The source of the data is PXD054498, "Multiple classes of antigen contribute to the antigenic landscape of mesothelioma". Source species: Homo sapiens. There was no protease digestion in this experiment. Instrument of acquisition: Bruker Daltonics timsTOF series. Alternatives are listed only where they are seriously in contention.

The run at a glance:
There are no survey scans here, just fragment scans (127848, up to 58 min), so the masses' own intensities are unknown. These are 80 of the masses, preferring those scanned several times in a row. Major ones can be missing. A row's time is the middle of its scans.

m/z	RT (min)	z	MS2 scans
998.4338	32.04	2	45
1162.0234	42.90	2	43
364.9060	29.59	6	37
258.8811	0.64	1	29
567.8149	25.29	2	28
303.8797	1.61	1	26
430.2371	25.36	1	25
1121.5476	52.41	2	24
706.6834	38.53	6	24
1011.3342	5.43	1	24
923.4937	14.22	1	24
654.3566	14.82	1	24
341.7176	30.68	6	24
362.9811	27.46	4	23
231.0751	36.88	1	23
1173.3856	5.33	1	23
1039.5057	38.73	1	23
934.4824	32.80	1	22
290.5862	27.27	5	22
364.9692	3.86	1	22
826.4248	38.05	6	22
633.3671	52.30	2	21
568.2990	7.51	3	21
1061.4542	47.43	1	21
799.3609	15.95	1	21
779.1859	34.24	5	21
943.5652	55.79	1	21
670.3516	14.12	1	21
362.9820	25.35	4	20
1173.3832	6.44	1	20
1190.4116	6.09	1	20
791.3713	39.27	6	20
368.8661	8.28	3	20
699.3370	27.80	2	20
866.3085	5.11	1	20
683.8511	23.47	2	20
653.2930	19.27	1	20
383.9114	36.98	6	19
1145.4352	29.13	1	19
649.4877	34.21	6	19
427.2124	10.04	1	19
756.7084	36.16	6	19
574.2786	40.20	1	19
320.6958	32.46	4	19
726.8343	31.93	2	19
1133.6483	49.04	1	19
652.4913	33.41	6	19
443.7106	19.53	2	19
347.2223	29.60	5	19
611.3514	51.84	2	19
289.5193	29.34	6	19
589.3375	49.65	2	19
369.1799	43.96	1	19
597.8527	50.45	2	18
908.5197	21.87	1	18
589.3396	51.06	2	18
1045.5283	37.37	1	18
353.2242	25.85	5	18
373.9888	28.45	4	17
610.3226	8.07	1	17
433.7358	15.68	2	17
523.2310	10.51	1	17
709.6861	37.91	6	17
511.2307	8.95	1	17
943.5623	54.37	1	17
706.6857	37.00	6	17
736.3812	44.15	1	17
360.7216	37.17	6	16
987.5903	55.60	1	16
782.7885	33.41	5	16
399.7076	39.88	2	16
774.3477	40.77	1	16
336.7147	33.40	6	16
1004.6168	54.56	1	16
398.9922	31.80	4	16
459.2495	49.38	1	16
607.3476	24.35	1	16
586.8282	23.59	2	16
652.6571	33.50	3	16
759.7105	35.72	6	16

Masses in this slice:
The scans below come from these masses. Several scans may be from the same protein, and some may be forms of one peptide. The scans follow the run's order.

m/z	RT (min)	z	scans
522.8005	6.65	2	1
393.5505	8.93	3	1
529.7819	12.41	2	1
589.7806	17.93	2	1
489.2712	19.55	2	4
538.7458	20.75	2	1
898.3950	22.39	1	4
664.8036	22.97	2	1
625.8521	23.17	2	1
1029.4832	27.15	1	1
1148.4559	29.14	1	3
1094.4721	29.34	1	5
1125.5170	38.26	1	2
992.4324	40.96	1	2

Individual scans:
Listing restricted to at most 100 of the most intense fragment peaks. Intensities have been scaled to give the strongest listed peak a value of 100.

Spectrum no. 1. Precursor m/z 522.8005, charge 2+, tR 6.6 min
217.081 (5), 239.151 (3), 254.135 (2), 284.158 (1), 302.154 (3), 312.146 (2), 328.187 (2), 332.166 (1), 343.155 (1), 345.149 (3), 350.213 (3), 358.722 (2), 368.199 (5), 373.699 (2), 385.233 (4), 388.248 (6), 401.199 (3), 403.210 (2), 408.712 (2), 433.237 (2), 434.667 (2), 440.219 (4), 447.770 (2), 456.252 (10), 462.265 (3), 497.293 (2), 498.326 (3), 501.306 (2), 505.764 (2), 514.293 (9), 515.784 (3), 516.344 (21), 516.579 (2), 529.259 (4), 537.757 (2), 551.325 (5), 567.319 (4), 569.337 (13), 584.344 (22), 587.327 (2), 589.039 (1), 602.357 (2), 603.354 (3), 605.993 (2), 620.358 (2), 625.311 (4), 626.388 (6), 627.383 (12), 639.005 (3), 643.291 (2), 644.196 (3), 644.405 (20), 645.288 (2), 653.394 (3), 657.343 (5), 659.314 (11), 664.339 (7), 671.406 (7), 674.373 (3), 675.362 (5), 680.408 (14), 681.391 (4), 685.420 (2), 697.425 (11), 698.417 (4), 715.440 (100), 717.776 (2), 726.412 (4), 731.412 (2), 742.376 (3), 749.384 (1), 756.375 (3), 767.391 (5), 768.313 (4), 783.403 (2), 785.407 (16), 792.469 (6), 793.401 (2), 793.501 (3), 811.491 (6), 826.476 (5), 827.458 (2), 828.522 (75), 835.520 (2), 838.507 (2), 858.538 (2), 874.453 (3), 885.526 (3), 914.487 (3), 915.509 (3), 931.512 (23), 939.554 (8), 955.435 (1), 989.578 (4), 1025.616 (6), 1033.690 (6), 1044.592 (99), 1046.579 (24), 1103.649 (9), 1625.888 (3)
Call: SEIAQKQKL
Chance of being right: 99%
Competing matches: nothing close
Source protein: Alpha-parvin (PARVA, Q9NVD7)
Ion assignments: y3 at 388.248, y4 at 516.344, y5 at 644.405, y6 at 715.440, y7 at 828.522, b2 at 217.081, b4 at 401.199, b5 at 529.259, b6 at 657.343, b7 at 785.407, y5-NH3 at 627.383, y6-NH3 at 698.417, y7-NH3 at 811.491, y8-H2O at 939.554, b3-H2O at 312.146, b7-H2O at 767.391, parent-NH3^2+ at 514.293, parent at 1044.592, int. AQKQ at 456.252

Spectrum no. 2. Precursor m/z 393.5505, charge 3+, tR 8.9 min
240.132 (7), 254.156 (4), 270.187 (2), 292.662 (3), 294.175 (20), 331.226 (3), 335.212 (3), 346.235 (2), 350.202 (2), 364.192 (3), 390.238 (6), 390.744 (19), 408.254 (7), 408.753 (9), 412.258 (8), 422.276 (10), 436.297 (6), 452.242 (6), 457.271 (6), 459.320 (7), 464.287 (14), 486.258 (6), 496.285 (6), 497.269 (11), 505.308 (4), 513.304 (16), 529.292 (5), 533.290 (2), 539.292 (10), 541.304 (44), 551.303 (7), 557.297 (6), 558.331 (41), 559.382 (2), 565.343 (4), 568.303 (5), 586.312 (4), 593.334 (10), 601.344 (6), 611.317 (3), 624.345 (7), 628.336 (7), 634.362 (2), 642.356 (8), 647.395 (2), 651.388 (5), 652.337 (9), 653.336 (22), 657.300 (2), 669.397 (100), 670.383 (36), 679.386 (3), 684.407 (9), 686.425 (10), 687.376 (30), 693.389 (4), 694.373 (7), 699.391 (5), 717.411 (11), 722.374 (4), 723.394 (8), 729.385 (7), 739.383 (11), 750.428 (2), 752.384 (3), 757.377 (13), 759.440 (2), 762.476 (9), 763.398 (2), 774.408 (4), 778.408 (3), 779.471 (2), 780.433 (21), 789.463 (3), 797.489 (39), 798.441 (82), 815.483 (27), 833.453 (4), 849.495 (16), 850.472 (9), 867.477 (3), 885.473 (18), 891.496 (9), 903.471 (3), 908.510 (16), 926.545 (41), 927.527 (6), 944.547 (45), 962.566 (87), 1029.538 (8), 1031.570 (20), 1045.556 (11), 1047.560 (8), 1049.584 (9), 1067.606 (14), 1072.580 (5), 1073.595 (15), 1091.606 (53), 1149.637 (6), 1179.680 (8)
Call: SEIRAAEKKF
Chance of being right: 99%
Competing matches: nothing close
Source protein: Endoplasmic reticulum transmembrane helix translocase (ATP13A1, Q9HD20)
Ion assignments: y2 at 294.175, y3 at 422.276, y4 at 551.303, y6 at 693.389, y7 at 849.495, y8 at 962.566, y9 at 1091.606, b4 at 486.258, b5 at 557.297, b6 at 628.336, b7 at 757.377, b8 at 885.473, y4-H2O at 533.290, y8-H2O at 944.547, y9-H2O at 1073.595, b5-H2O at 539.292, b6-NH3 at 611.317, b7-H2O at 739.383, b8-H2O at 867.477, a7 at 729.385, int. IRAA at 412.258, int. AEKK at 457.271
Further peaks fit a co-eluting peptide: RPPLEEKKAL [z=3] - b2 at 254.156, y3 at 331.226, y4 at 459.320, b4 at 464.287, b5 at 593.334, y6 at 717.411, b6 at 722.374, b7 at 850.472

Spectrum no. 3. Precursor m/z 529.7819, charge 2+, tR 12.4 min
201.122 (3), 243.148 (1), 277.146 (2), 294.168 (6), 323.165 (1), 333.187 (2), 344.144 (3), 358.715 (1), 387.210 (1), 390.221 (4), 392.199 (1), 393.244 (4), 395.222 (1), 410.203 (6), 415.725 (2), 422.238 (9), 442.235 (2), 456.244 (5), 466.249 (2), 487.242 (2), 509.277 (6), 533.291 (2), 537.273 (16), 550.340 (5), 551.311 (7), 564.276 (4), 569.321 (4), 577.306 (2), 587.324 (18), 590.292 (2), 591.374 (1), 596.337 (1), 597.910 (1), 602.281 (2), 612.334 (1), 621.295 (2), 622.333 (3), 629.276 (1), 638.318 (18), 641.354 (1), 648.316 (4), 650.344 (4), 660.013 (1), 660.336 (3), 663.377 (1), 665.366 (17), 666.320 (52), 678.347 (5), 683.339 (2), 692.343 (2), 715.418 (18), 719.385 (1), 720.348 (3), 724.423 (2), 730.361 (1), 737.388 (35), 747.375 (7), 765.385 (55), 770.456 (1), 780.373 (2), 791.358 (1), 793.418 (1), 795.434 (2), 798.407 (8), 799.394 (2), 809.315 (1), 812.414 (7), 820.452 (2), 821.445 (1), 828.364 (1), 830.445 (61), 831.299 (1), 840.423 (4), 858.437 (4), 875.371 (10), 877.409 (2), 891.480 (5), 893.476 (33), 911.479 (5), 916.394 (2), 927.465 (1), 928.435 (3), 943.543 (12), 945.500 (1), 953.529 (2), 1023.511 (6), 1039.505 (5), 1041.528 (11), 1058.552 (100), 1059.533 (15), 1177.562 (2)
Call: DIDKGHVKF
Chance of being right: 99%
Competing matches: nothing close
Source protein: ATP-dependent RNA helicase DDX1 (DDX1, Q92499)
Ion assignments: y3 at 393.244, y5 at 587.324, y5^2+ at 294.168, y6 at 715.418, y7 at 830.445, y7^2+ at 415.725, y8 at 943.543, b3 at 344.144, b6 at 666.320, b7 at 765.385, b8 at 893.476, y2-NH3 at 277.146, b6-H2O at 648.316, b7-H2O at 747.375, a2 at 201.122, a6 at 638.318, a7 at 737.388, parent at 1058.552

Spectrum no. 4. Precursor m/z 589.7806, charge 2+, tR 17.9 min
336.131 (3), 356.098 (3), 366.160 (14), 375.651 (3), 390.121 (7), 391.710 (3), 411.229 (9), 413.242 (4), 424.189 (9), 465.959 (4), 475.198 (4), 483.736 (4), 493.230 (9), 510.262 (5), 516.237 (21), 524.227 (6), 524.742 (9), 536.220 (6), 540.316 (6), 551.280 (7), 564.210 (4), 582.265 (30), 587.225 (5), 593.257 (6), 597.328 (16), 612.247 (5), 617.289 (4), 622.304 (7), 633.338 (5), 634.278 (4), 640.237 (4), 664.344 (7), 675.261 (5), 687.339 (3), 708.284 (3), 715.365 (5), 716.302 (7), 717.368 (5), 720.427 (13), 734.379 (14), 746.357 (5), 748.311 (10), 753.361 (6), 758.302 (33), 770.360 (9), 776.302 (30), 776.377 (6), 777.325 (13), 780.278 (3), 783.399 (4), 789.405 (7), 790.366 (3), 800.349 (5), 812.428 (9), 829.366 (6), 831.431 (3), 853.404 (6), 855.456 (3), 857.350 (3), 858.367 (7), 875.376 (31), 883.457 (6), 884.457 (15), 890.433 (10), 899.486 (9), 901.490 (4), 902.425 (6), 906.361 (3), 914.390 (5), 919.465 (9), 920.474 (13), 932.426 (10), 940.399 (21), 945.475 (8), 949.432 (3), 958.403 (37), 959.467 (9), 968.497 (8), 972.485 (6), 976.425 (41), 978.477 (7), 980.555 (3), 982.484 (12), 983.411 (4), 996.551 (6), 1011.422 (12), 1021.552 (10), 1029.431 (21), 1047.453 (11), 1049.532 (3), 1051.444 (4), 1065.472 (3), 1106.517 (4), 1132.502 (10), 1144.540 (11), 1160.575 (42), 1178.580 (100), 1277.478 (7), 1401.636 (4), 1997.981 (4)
Call: EEWHGHVTAL
Chance of being right: 99%
Competing matches: nothing close
Source protein: N-alpha-acetyltransferase 20 (NAA20, P61599)
Ion assignments: y5 at 540.316, y6 at 597.328, y7 at 734.379, y8 at 920.474, y9 at 1049.532, b6 at 776.302, b7 at 875.376, b8 at 976.425, b9 at 1047.453, b9^2+ at 524.227, y8-H2O at 902.425, y9-H2O^2+ at 516.237, b4-H2O at 564.210, b6-H2O at 758.302, b7-H2O at 857.350, b8-H2O at 958.403, b9-H2O at 1029.431, a6 at 748.311

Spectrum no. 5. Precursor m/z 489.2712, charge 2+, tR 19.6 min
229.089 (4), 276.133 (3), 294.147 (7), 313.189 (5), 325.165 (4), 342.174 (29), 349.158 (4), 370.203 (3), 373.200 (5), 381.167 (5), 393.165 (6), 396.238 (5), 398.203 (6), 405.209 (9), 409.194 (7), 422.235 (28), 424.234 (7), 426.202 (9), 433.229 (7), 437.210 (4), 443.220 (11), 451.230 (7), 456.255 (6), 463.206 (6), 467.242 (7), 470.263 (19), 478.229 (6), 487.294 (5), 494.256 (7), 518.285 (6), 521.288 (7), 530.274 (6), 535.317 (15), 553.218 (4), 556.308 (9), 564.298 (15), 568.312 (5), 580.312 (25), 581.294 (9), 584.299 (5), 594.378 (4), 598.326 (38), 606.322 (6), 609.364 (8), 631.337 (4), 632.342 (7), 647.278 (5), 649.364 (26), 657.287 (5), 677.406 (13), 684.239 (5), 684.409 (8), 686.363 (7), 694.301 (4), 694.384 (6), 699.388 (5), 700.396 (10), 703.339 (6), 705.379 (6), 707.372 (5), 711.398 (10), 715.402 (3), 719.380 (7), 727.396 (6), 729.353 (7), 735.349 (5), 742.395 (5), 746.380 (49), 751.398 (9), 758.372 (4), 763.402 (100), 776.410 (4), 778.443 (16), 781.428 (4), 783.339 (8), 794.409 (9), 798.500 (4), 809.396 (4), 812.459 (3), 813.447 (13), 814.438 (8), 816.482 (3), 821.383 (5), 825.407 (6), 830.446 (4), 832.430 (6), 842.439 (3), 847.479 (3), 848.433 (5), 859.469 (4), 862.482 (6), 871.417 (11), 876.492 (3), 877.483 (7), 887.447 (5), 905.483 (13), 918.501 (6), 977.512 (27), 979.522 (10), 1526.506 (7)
Call: TLNNIKQF
Chance of being right: 99%
Competing matches: nothing close
Source protein: ATP-dependent RNA helicase DDX1 (DDX1, Q92499)
Ion assignments: y2 at 294.147, y3 at 422.235, y4 at 535.317, y5 at 649.364, y6 at 763.402, y7 at 876.492, b4 at 443.220, b5 at 556.308, b6 at 684.409, b7 at 812.459, y2-H2O at 276.133, y3-NH3 at 405.209, y4-NH3 at 518.285, y5-NH3 at 632.342, y6-NH3 at 746.380, y7-NH3 at 859.469, b4-NH3 at 426.202, int. LNN at 342.174, int. NNIK at 470.263

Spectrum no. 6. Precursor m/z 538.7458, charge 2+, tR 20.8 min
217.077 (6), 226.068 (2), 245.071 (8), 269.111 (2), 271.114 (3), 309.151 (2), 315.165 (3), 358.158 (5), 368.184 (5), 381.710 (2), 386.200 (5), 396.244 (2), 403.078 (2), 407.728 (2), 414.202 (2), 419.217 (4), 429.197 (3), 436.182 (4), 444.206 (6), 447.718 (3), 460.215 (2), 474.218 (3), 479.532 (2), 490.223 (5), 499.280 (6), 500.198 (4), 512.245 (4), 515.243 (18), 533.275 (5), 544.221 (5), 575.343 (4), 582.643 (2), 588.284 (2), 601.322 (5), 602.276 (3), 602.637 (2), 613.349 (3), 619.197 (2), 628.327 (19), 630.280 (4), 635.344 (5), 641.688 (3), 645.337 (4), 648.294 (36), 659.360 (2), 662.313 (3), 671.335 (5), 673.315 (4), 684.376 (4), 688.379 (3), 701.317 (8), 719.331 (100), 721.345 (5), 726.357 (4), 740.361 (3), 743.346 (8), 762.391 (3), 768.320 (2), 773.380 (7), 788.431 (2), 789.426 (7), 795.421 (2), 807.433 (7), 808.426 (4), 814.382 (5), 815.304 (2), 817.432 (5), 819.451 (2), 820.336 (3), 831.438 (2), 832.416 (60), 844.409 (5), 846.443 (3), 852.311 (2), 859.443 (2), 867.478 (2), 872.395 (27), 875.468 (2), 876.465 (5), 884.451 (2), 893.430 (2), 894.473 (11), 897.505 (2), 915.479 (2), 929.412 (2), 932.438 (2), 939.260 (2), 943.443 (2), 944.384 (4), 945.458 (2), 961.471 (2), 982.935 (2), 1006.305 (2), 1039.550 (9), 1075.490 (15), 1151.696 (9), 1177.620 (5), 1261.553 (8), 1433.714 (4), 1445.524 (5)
Call: DEIADKAEW
Chance of being right: 99%
Competing matches: nothing close
Source protein: Transport and Golgi organization protein 6 homolog (TANGO6, Q9C0B7)
Ion assignments: y4 at 533.275, y5 at 648.294, y6 at 719.331, y7 at 832.416, b2 at 245.071, b3 at 358.158, b4 at 429.197, b5 at 544.221, b7 at 743.346, b8 at 872.395, y5-H2O at 630.280, y6-H2O at 701.317, y8-H2O at 943.443, a2 at 217.077, a8 at 844.409, int. ADK at 315.165, int. ADKA at 386.200, int. DKAE at 444.206

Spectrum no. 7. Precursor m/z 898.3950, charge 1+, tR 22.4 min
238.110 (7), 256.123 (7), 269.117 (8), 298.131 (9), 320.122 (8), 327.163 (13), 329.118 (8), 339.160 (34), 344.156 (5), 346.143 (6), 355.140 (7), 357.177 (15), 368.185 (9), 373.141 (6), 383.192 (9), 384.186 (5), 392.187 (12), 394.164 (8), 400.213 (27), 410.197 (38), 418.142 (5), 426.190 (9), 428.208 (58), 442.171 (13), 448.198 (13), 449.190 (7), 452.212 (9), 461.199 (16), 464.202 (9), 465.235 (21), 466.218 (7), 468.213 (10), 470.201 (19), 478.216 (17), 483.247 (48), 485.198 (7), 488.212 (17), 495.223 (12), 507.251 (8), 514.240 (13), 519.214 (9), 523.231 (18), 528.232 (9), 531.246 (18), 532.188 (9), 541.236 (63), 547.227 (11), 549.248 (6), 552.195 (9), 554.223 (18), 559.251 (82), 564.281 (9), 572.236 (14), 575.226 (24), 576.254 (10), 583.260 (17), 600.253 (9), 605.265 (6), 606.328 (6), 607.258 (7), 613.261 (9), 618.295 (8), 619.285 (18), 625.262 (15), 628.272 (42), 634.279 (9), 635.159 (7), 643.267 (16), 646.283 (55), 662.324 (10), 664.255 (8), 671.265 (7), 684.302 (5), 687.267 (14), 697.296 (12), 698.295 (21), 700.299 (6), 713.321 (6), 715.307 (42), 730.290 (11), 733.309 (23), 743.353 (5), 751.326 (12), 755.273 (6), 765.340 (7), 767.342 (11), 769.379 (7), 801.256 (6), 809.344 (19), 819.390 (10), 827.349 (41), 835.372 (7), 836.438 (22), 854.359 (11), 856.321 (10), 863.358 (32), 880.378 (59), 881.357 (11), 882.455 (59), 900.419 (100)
Call: APSATMSSF
Chance of being right: 99%
Competing matches: nothing close
Source protein: E3 ubiquitin-protein ligase RNF34 (RNF34, Q969K3)
Ion assignments: y5 at 572.236, y6 at 643.267, y7 at 730.290, y8 at 827.349, b3 at 256.123, b4 at 327.163, b5 at 428.208, b6 at 559.251, b7 at 646.283, b8 at 733.309, y5-H2O at 554.223, y6-H2O at 625.262, y8-H2O at 809.344, b5-H2O at 410.197, b6-H2O at 541.236, b7-H2O at 628.272, b8-H2O at 715.307, a5 at 400.213, a6 at 531.246, parent-H2O at 880.378, parent-NH3 at 881.357, int. TMS at 320.122, int. PSAT at 357.177, int. PSATM at 488.212

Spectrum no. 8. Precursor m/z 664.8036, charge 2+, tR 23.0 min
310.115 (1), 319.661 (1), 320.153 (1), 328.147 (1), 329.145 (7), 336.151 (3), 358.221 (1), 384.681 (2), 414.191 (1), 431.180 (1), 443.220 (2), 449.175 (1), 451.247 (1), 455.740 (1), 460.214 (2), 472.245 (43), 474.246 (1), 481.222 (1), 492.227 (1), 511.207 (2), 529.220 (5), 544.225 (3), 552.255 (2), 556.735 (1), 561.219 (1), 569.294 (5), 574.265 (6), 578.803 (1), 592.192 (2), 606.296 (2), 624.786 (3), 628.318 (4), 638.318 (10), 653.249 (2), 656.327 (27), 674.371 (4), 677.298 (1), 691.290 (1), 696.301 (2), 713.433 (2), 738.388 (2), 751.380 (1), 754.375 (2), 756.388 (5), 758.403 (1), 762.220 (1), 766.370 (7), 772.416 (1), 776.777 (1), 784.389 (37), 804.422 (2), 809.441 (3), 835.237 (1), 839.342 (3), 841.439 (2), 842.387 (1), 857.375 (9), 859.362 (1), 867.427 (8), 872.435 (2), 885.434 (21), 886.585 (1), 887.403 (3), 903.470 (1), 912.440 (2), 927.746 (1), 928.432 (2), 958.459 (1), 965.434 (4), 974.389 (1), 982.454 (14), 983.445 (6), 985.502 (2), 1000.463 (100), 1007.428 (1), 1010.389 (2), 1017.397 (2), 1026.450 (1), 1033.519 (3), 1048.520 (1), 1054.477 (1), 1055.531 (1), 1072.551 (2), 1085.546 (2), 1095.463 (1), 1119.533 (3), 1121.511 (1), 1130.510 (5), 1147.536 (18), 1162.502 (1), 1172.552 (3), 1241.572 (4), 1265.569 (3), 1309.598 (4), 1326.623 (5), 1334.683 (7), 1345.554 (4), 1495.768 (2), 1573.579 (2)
Call: RSLDPSQTDFY
Chance of being right: 99%
Competing matches: nothing close
Source protein: Zinc finger protein 641 (ZNF641, Q96N77)
Ion assignments: y2 at 329.145, y7 at 857.375, b4 at 472.245, b5 at 569.294, b6 at 656.327, b7 at 784.389, b8 at 885.434, b8^2+ at 443.220, b9 at 1000.463, b10 at 1147.536, b10^2+ at 574.265, y7-H2O at 839.342, b6-H2O at 638.318, b6-H2O^2+ at 319.661, b6-NH3^2+ at 320.153, b7-H2O at 766.370, b8-H2O at 867.427, b9-H2O at 982.454, b9-NH3 at 983.445, b9-NH3^2+ at 492.227, b10-NH3 at 1130.510, a7 at 756.388, a10 at 1119.533, int. PSQT at 414.191, int. PSQTD at 529.220

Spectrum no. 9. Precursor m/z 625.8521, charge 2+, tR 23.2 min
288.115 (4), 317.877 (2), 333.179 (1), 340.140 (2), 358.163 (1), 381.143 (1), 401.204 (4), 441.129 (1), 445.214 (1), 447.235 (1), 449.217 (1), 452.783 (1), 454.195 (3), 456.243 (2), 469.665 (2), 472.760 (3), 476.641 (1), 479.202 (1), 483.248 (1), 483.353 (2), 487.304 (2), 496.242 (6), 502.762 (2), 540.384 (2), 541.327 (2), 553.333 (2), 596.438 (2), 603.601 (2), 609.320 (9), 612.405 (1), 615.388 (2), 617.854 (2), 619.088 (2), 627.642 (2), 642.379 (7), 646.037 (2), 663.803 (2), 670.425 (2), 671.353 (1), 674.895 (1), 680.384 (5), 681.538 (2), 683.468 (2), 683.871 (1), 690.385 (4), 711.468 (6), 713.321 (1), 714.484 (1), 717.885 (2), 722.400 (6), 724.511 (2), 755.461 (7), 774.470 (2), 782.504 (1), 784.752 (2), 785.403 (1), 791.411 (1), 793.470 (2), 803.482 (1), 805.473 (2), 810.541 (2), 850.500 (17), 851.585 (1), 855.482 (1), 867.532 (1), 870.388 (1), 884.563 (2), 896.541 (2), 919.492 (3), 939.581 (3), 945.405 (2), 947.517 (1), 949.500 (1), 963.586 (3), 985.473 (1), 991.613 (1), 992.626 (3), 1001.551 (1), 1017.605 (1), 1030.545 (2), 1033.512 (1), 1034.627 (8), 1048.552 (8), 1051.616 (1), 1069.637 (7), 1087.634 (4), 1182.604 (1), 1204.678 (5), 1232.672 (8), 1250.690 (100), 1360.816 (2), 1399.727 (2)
Call: SEAIKILKGEY
Chance of being right: 99%
Competing matches: nothing close
Source protein: ATP-dependent RNA helicase DDX1 (DDX1, Q92499)
Ion assignments: y4 at 496.242, y5 at 609.320, y6 at 722.400, y7 at 850.500, y8 at 963.586, y9 at 1034.627, b3 at 288.115, b4 at 401.204, b6 at 642.379, b7 at 755.461, b10 at 1069.637, y4-NH3 at 479.202, y9-NH3 at 1017.605, b10-H2O at 1051.616, parent at 1250.690

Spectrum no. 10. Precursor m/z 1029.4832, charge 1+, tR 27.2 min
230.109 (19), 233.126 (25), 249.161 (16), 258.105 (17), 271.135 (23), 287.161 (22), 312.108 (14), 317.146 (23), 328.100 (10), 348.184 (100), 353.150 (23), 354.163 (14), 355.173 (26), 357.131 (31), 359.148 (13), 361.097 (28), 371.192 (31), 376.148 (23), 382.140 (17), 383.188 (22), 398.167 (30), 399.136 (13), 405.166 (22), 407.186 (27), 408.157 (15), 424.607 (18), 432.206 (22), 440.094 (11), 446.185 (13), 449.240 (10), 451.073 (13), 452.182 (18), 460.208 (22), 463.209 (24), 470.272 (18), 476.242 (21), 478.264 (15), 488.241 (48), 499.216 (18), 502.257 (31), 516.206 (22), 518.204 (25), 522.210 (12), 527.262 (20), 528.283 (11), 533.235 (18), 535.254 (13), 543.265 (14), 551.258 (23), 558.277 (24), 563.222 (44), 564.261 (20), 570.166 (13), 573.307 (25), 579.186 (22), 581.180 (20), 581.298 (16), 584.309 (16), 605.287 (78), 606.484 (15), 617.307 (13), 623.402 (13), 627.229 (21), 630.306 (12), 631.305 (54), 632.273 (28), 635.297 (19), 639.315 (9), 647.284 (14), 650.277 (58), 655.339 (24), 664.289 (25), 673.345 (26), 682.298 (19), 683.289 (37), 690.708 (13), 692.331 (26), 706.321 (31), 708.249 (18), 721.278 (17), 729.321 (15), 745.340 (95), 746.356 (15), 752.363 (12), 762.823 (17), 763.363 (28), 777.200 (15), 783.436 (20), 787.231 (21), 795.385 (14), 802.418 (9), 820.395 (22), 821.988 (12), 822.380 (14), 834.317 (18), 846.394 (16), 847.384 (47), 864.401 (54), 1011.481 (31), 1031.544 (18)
Call: AYIQESATF
Chance of being right: 99%
Competing matches: nothing close
Source protein: Mitofusin-2 (MFN2, O95140)
Ion assignments: y6 at 682.298, y7 at 795.385, b3 at 348.184, b4 at 476.242, b5 at 605.287, b6 at 692.331, b7 at 763.363, b8 at 864.401, y4-H2O at 407.186, y6-H2O at 664.289, b7-H2O at 745.340, b7-NH3 at 746.356, b8-H2O at 846.394, b8-NH3 at 847.384, parent-H2O at 1011.481, int. IQE at 371.192

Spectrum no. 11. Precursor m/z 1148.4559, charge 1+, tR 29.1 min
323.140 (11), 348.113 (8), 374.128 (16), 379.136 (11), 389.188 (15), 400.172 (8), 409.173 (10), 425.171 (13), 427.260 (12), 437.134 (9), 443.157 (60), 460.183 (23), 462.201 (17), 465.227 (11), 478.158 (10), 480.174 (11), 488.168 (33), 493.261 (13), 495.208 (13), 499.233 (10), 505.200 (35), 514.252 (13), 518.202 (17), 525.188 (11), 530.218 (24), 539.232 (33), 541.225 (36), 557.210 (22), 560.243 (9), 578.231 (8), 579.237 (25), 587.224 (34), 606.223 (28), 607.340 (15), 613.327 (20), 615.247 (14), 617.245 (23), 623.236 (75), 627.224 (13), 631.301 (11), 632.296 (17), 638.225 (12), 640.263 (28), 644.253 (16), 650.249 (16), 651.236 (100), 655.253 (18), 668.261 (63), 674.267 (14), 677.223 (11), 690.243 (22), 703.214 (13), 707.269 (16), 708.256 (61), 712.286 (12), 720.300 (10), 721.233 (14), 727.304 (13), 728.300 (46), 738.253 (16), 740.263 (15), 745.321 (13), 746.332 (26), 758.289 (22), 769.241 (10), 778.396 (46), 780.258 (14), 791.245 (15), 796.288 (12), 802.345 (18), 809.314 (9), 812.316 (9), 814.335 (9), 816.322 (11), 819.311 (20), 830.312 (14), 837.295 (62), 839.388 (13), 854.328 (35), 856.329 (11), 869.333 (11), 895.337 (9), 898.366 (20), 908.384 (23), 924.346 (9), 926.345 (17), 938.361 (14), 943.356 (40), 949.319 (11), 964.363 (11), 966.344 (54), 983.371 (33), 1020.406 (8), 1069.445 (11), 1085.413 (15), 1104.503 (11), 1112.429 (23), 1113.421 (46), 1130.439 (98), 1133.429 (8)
Call: QFDNYGEEF
Chance of being right: 99%
Competing matches: nothing close
Source protein: ATP-dependent RNA helicase DDX1 (DDX1, Q92499)
Ion assignments: y5 at 644.253, y6 at 758.289, y8 at 1020.406, b4 at 505.200, b5 at 668.261, b7 at 854.328, b8 at 983.371, b4-NH3 at 488.168, b5-H2O at 650.249, b5-NH3 at 651.236, b6-H2O at 707.269, b6-NH3 at 708.256, b7-NH3 at 837.295, b8-NH3 at 966.344, a5 at 640.263, parent-H2O at 1130.439

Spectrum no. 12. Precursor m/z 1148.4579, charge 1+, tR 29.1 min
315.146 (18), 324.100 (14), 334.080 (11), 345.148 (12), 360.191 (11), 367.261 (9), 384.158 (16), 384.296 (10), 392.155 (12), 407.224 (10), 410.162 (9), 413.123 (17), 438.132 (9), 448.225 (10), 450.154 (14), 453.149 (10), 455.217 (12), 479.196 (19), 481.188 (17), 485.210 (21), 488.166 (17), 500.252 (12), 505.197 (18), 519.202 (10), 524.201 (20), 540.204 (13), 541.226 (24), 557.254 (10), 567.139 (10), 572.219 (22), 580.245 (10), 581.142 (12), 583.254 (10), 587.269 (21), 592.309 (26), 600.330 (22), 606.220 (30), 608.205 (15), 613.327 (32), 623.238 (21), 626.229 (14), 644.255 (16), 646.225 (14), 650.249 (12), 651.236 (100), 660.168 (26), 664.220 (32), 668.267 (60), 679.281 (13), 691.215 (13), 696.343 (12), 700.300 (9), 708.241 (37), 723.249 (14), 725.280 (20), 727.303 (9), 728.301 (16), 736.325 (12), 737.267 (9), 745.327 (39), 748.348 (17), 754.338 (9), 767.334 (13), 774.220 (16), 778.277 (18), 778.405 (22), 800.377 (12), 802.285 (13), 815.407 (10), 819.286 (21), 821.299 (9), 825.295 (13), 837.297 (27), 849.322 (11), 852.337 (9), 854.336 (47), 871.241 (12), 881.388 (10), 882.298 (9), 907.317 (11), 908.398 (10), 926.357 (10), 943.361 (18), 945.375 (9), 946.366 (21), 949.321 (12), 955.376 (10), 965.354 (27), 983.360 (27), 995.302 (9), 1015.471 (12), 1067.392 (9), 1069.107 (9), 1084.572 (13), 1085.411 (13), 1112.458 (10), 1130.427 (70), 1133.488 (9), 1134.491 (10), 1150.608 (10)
Same precursor as scan 11 and at about the same time. The peaks in common include that scan's b4, b5, b7, b8 and y5.
Call: QFDNYGEEF
Chance of being right: 90%
Competing matches: nothing close
Source protein: ATP-dependent RNA helicase DDX1 (DDX1, Q92499)
Ion assignments: y4 at 481.188, y5 at 644.255, b4 at 505.197, b5 at 668.267, b6 at 725.280, b7 at 854.336, b8 at 983.360, y5-H2O at 626.229, b4-NH3 at 488.166, b5-H2O at 650.249, b5-NH3 at 651.236, b6-NH3 at 708.241, b7-NH3 at 837.297, b8-H2O at 965.354, a8 at 955.376, parent-H2O at 1130.427, int. DNYG at 450.154, int. FDNY at 540.204

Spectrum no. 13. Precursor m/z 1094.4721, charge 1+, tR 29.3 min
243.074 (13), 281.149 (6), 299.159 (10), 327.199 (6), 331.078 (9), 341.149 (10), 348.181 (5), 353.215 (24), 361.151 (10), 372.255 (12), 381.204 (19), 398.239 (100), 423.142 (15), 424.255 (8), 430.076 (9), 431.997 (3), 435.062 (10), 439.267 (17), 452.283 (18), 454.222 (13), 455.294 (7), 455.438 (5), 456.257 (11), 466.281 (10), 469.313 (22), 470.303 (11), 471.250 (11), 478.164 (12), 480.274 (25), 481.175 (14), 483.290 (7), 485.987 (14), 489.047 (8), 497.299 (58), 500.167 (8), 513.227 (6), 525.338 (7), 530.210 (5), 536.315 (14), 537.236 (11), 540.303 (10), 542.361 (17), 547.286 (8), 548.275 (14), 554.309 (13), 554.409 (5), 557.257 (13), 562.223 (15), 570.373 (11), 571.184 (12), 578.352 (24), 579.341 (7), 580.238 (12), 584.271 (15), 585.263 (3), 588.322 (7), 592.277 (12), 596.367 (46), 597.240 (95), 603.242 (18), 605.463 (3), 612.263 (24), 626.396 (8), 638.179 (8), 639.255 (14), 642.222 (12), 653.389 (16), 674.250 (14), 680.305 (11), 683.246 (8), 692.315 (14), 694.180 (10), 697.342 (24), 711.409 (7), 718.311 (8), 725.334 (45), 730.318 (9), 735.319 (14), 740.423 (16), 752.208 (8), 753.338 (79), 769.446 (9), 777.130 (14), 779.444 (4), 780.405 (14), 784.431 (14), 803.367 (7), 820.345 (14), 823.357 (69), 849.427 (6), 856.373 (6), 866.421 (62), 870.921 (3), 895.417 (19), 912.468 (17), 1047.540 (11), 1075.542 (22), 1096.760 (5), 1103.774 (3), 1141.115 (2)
Call: AEAPGGELMGY
Chance of being right: 85%
Competing matches: nothing close
Source protein: N-alpha-acetyltransferase 20 (NAA20, P61599)
Ion assignments: y8 at 823.357, b7 at 612.263, b8 at 725.334, b9 at 856.373, b10-H2O at 895.417, a7 at 584.271, a8 at 697.342
Further peaks fit a co-eluting peptide: VQIGVVGGSDY [z=1] - b4 at 398.239, b7 at 653.389, y8 at 753.338, y9 at 866.421, b10 at 912.468

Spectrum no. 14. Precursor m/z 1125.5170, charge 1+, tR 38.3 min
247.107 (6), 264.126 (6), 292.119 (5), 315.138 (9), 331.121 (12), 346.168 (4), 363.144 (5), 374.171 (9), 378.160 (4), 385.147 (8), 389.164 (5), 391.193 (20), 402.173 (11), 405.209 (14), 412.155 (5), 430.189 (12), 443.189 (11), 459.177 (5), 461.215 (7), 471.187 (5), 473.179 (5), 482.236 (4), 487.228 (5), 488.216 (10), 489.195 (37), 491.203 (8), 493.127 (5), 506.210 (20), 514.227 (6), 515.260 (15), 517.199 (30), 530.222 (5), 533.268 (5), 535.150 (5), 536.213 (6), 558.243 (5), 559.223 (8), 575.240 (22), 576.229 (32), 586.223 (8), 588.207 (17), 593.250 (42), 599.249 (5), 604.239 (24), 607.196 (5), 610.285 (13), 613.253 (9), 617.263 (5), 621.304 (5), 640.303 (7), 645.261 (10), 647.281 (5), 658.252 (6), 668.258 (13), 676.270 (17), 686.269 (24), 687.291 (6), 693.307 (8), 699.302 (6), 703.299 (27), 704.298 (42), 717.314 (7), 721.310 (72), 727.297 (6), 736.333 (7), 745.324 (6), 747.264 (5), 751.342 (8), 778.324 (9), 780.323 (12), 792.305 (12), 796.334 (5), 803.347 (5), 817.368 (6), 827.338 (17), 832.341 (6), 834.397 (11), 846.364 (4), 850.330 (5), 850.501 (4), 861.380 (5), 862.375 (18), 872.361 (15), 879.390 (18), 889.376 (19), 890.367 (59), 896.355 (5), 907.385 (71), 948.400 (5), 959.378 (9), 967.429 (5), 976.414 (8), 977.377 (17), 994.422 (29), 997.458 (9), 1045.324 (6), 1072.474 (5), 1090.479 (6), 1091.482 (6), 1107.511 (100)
Call: QYVDSQWSL
Chance of being right: 99%
Competing matches: nothing close
Source protein: WD repeat domain phosphoinositide-interacting protein 4 (WDR45, Q9Y484)
Ion assignments: y3 at 405.209, y4 at 533.268, y7 at 834.397, y8 at 997.458, b2 at 292.119, b3 at 391.193, b4 at 506.210, b5 at 593.250, b6 at 721.310, b7 at 907.385, b8 at 994.422, y4-H2O at 515.260, y6-H2O at 717.314, y7-NH3 at 817.368, b4-H2O at 488.216, b4-NH3 at 489.195, b5-H2O at 575.240, b5-NH3 at 576.229, b6-H2O at 703.299, b7-H2O at 889.376, b7-NH3 at 890.367, b8-H2O at 976.414, b8-NH3 at 977.377, a2 at 264.126, a6 at 693.307, a7 at 879.390, parent-H2O at 1107.511, int. QW at 315.138, int. DSQ at 331.121, int. YVD at 378.160, int. SQW at 402.173, int. VDSQ at 430.189, int. DSQW at 517.199

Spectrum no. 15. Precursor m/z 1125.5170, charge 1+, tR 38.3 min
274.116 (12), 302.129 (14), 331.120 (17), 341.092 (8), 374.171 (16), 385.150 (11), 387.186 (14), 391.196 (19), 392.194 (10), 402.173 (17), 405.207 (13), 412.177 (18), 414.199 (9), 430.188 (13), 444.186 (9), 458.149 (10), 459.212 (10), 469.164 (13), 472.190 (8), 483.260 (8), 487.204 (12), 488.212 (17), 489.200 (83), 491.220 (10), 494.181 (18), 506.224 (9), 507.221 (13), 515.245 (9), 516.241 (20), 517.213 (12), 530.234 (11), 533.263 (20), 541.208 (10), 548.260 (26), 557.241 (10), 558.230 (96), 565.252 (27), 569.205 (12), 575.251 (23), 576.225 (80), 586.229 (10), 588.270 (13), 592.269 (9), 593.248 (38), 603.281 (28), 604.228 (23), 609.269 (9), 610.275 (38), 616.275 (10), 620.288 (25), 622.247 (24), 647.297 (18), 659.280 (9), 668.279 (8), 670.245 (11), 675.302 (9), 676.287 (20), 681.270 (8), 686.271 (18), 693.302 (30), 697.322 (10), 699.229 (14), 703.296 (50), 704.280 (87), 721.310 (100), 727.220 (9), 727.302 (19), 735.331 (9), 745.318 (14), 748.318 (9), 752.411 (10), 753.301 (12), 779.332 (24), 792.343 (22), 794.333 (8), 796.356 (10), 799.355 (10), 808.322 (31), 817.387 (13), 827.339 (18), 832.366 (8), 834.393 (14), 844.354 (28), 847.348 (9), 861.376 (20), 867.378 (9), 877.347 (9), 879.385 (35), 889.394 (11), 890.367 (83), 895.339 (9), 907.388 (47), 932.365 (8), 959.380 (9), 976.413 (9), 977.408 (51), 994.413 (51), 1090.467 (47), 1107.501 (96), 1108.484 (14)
The same precursor as scan 14 and at about the same time. Shared peaks include scan 14's b3, b5, b6, b7, b8, y3, y4 and y7.
Call: QYVDSQWSL
Chance of being right: 99%
Competing matches: nothing close
Source protein: WD repeat domain phosphoinositide-interacting protein 4 (WDR45, Q9Y484)
Ion assignments: y3 at 405.207, y4 at 533.263, y5 at 620.288, y6 at 735.331, y7 at 834.393, b3 at 391.196, b4 at 506.224, b5 at 593.248, b6 at 721.310, b7 at 907.388, b8 at 994.413, y4-H2O at 515.245, y4-NH3 at 516.241, y5-NH3 at 603.281, y7-NH3 at 817.387, b4-H2O at 488.212, b4-NH3 at 489.200, b5-H2O at 575.251, b5-NH3 at 576.225, b6-H2O at 703.296, b6-NH3 at 704.280, b7-H2O at 889.394, b7-NH3 at 890.367, b8-H2O at 976.413, b8-NH3 at 977.408, a5 at 565.252, a7 at 879.385, parent-H2O at 1107.501, parent-NH3 at 1108.484, int. WS at 274.116, int. VDS at 302.129, int. DSQ at 331.120, int. SQW at 402.173, int. VDSQ at 430.188, b3 13C at 392.194

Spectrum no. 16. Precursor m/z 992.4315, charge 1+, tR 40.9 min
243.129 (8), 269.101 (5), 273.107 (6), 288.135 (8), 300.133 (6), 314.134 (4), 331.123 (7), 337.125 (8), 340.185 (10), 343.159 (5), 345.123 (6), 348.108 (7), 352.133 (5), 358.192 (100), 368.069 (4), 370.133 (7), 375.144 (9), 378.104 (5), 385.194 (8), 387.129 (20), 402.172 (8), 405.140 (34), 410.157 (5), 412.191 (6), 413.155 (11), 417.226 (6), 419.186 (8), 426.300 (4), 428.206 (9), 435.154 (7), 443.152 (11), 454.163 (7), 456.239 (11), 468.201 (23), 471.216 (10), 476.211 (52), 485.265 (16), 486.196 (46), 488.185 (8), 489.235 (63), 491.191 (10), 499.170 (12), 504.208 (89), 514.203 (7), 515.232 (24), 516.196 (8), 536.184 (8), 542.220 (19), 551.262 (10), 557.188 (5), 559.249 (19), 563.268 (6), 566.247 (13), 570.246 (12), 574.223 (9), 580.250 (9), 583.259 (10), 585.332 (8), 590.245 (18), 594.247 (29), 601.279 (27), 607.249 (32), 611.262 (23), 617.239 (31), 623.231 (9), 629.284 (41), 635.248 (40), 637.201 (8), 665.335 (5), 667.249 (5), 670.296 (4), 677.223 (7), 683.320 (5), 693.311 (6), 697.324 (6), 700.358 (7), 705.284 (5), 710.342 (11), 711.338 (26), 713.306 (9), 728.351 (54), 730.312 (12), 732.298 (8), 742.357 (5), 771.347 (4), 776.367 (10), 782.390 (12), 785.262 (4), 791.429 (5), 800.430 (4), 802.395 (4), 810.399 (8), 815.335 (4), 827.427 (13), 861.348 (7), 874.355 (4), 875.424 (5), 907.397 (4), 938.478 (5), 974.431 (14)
Call: SEMGVMPEI
Chance of being right: 99%
Competing matches: nothing close
Source protein: ATP-dependent RNA helicase DDX1 (DDX1, Q92499)
Ion assignments: y3 at 358.192, y4 at 489.235, y7 at 776.367, b4 at 405.140, b5 at 504.208, b6 at 635.248, b7 at 732.298, b8 at 861.348, y2-H2O at 243.129, y3-H2O at 340.185, y4-H2O at 471.216, b4-H2O at 387.129, b5-H2O at 486.196, b6-H2O at 617.239, a5 at 476.211, a6 at 607.249, parent-H2O at 974.431, int. MGV at 288.135
Further peaks fit a co-eluting peptide: NESGQLVVF [z=1] - b3 at 331.123, b5 at 516.196, b6 at 629.284, b7 at 728.351, b8 at 827.427

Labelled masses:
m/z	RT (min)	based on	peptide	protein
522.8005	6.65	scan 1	SEIAQKQKL	PARVA
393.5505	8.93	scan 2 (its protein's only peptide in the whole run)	SEIRAAEKKF	ATP13A1 (rests on one peptide)
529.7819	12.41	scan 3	DIDKGHVKF	DDX1
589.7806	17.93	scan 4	EEWHGHVTAL	NAA20
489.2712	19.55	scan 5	TLNNIKQF	DDX1
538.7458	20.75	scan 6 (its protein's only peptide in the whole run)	DEIADKAEW	TANGO6 (rests on one peptide)
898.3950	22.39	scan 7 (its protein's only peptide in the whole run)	APSATMSSF	RNF34 (rests on one peptide)
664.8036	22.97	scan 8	RSLDPSQTDFY	ZNF641
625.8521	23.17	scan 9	SEAIKILKGEY	DDX1
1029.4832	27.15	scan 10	AYIQESATF	MFN2
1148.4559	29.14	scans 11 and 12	QFDNYGEEF	DDX1
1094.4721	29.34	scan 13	AEAPGGELMGY	NAA20
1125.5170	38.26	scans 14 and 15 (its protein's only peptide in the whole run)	QYVDSQWSL	WDR45 (rests on one peptide)
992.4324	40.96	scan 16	SEMGVMPEI	DDX1

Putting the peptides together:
- Scans 3, 5, 9, 11, 12 and 16: 5 peptides of ATP-dependent RNA helicase DDX1 (DDX1, Q92499). These scans cover residues 5-13, 178-186, 197-205, 302-309 and 486-496 of its 740 residues.
- Scans 4 and 13: 2 peptides of N-alpha-acetyltransferase 20 (NAA20, P61599). These scans cover residues 46-56 and 68-77 of its 178 residues.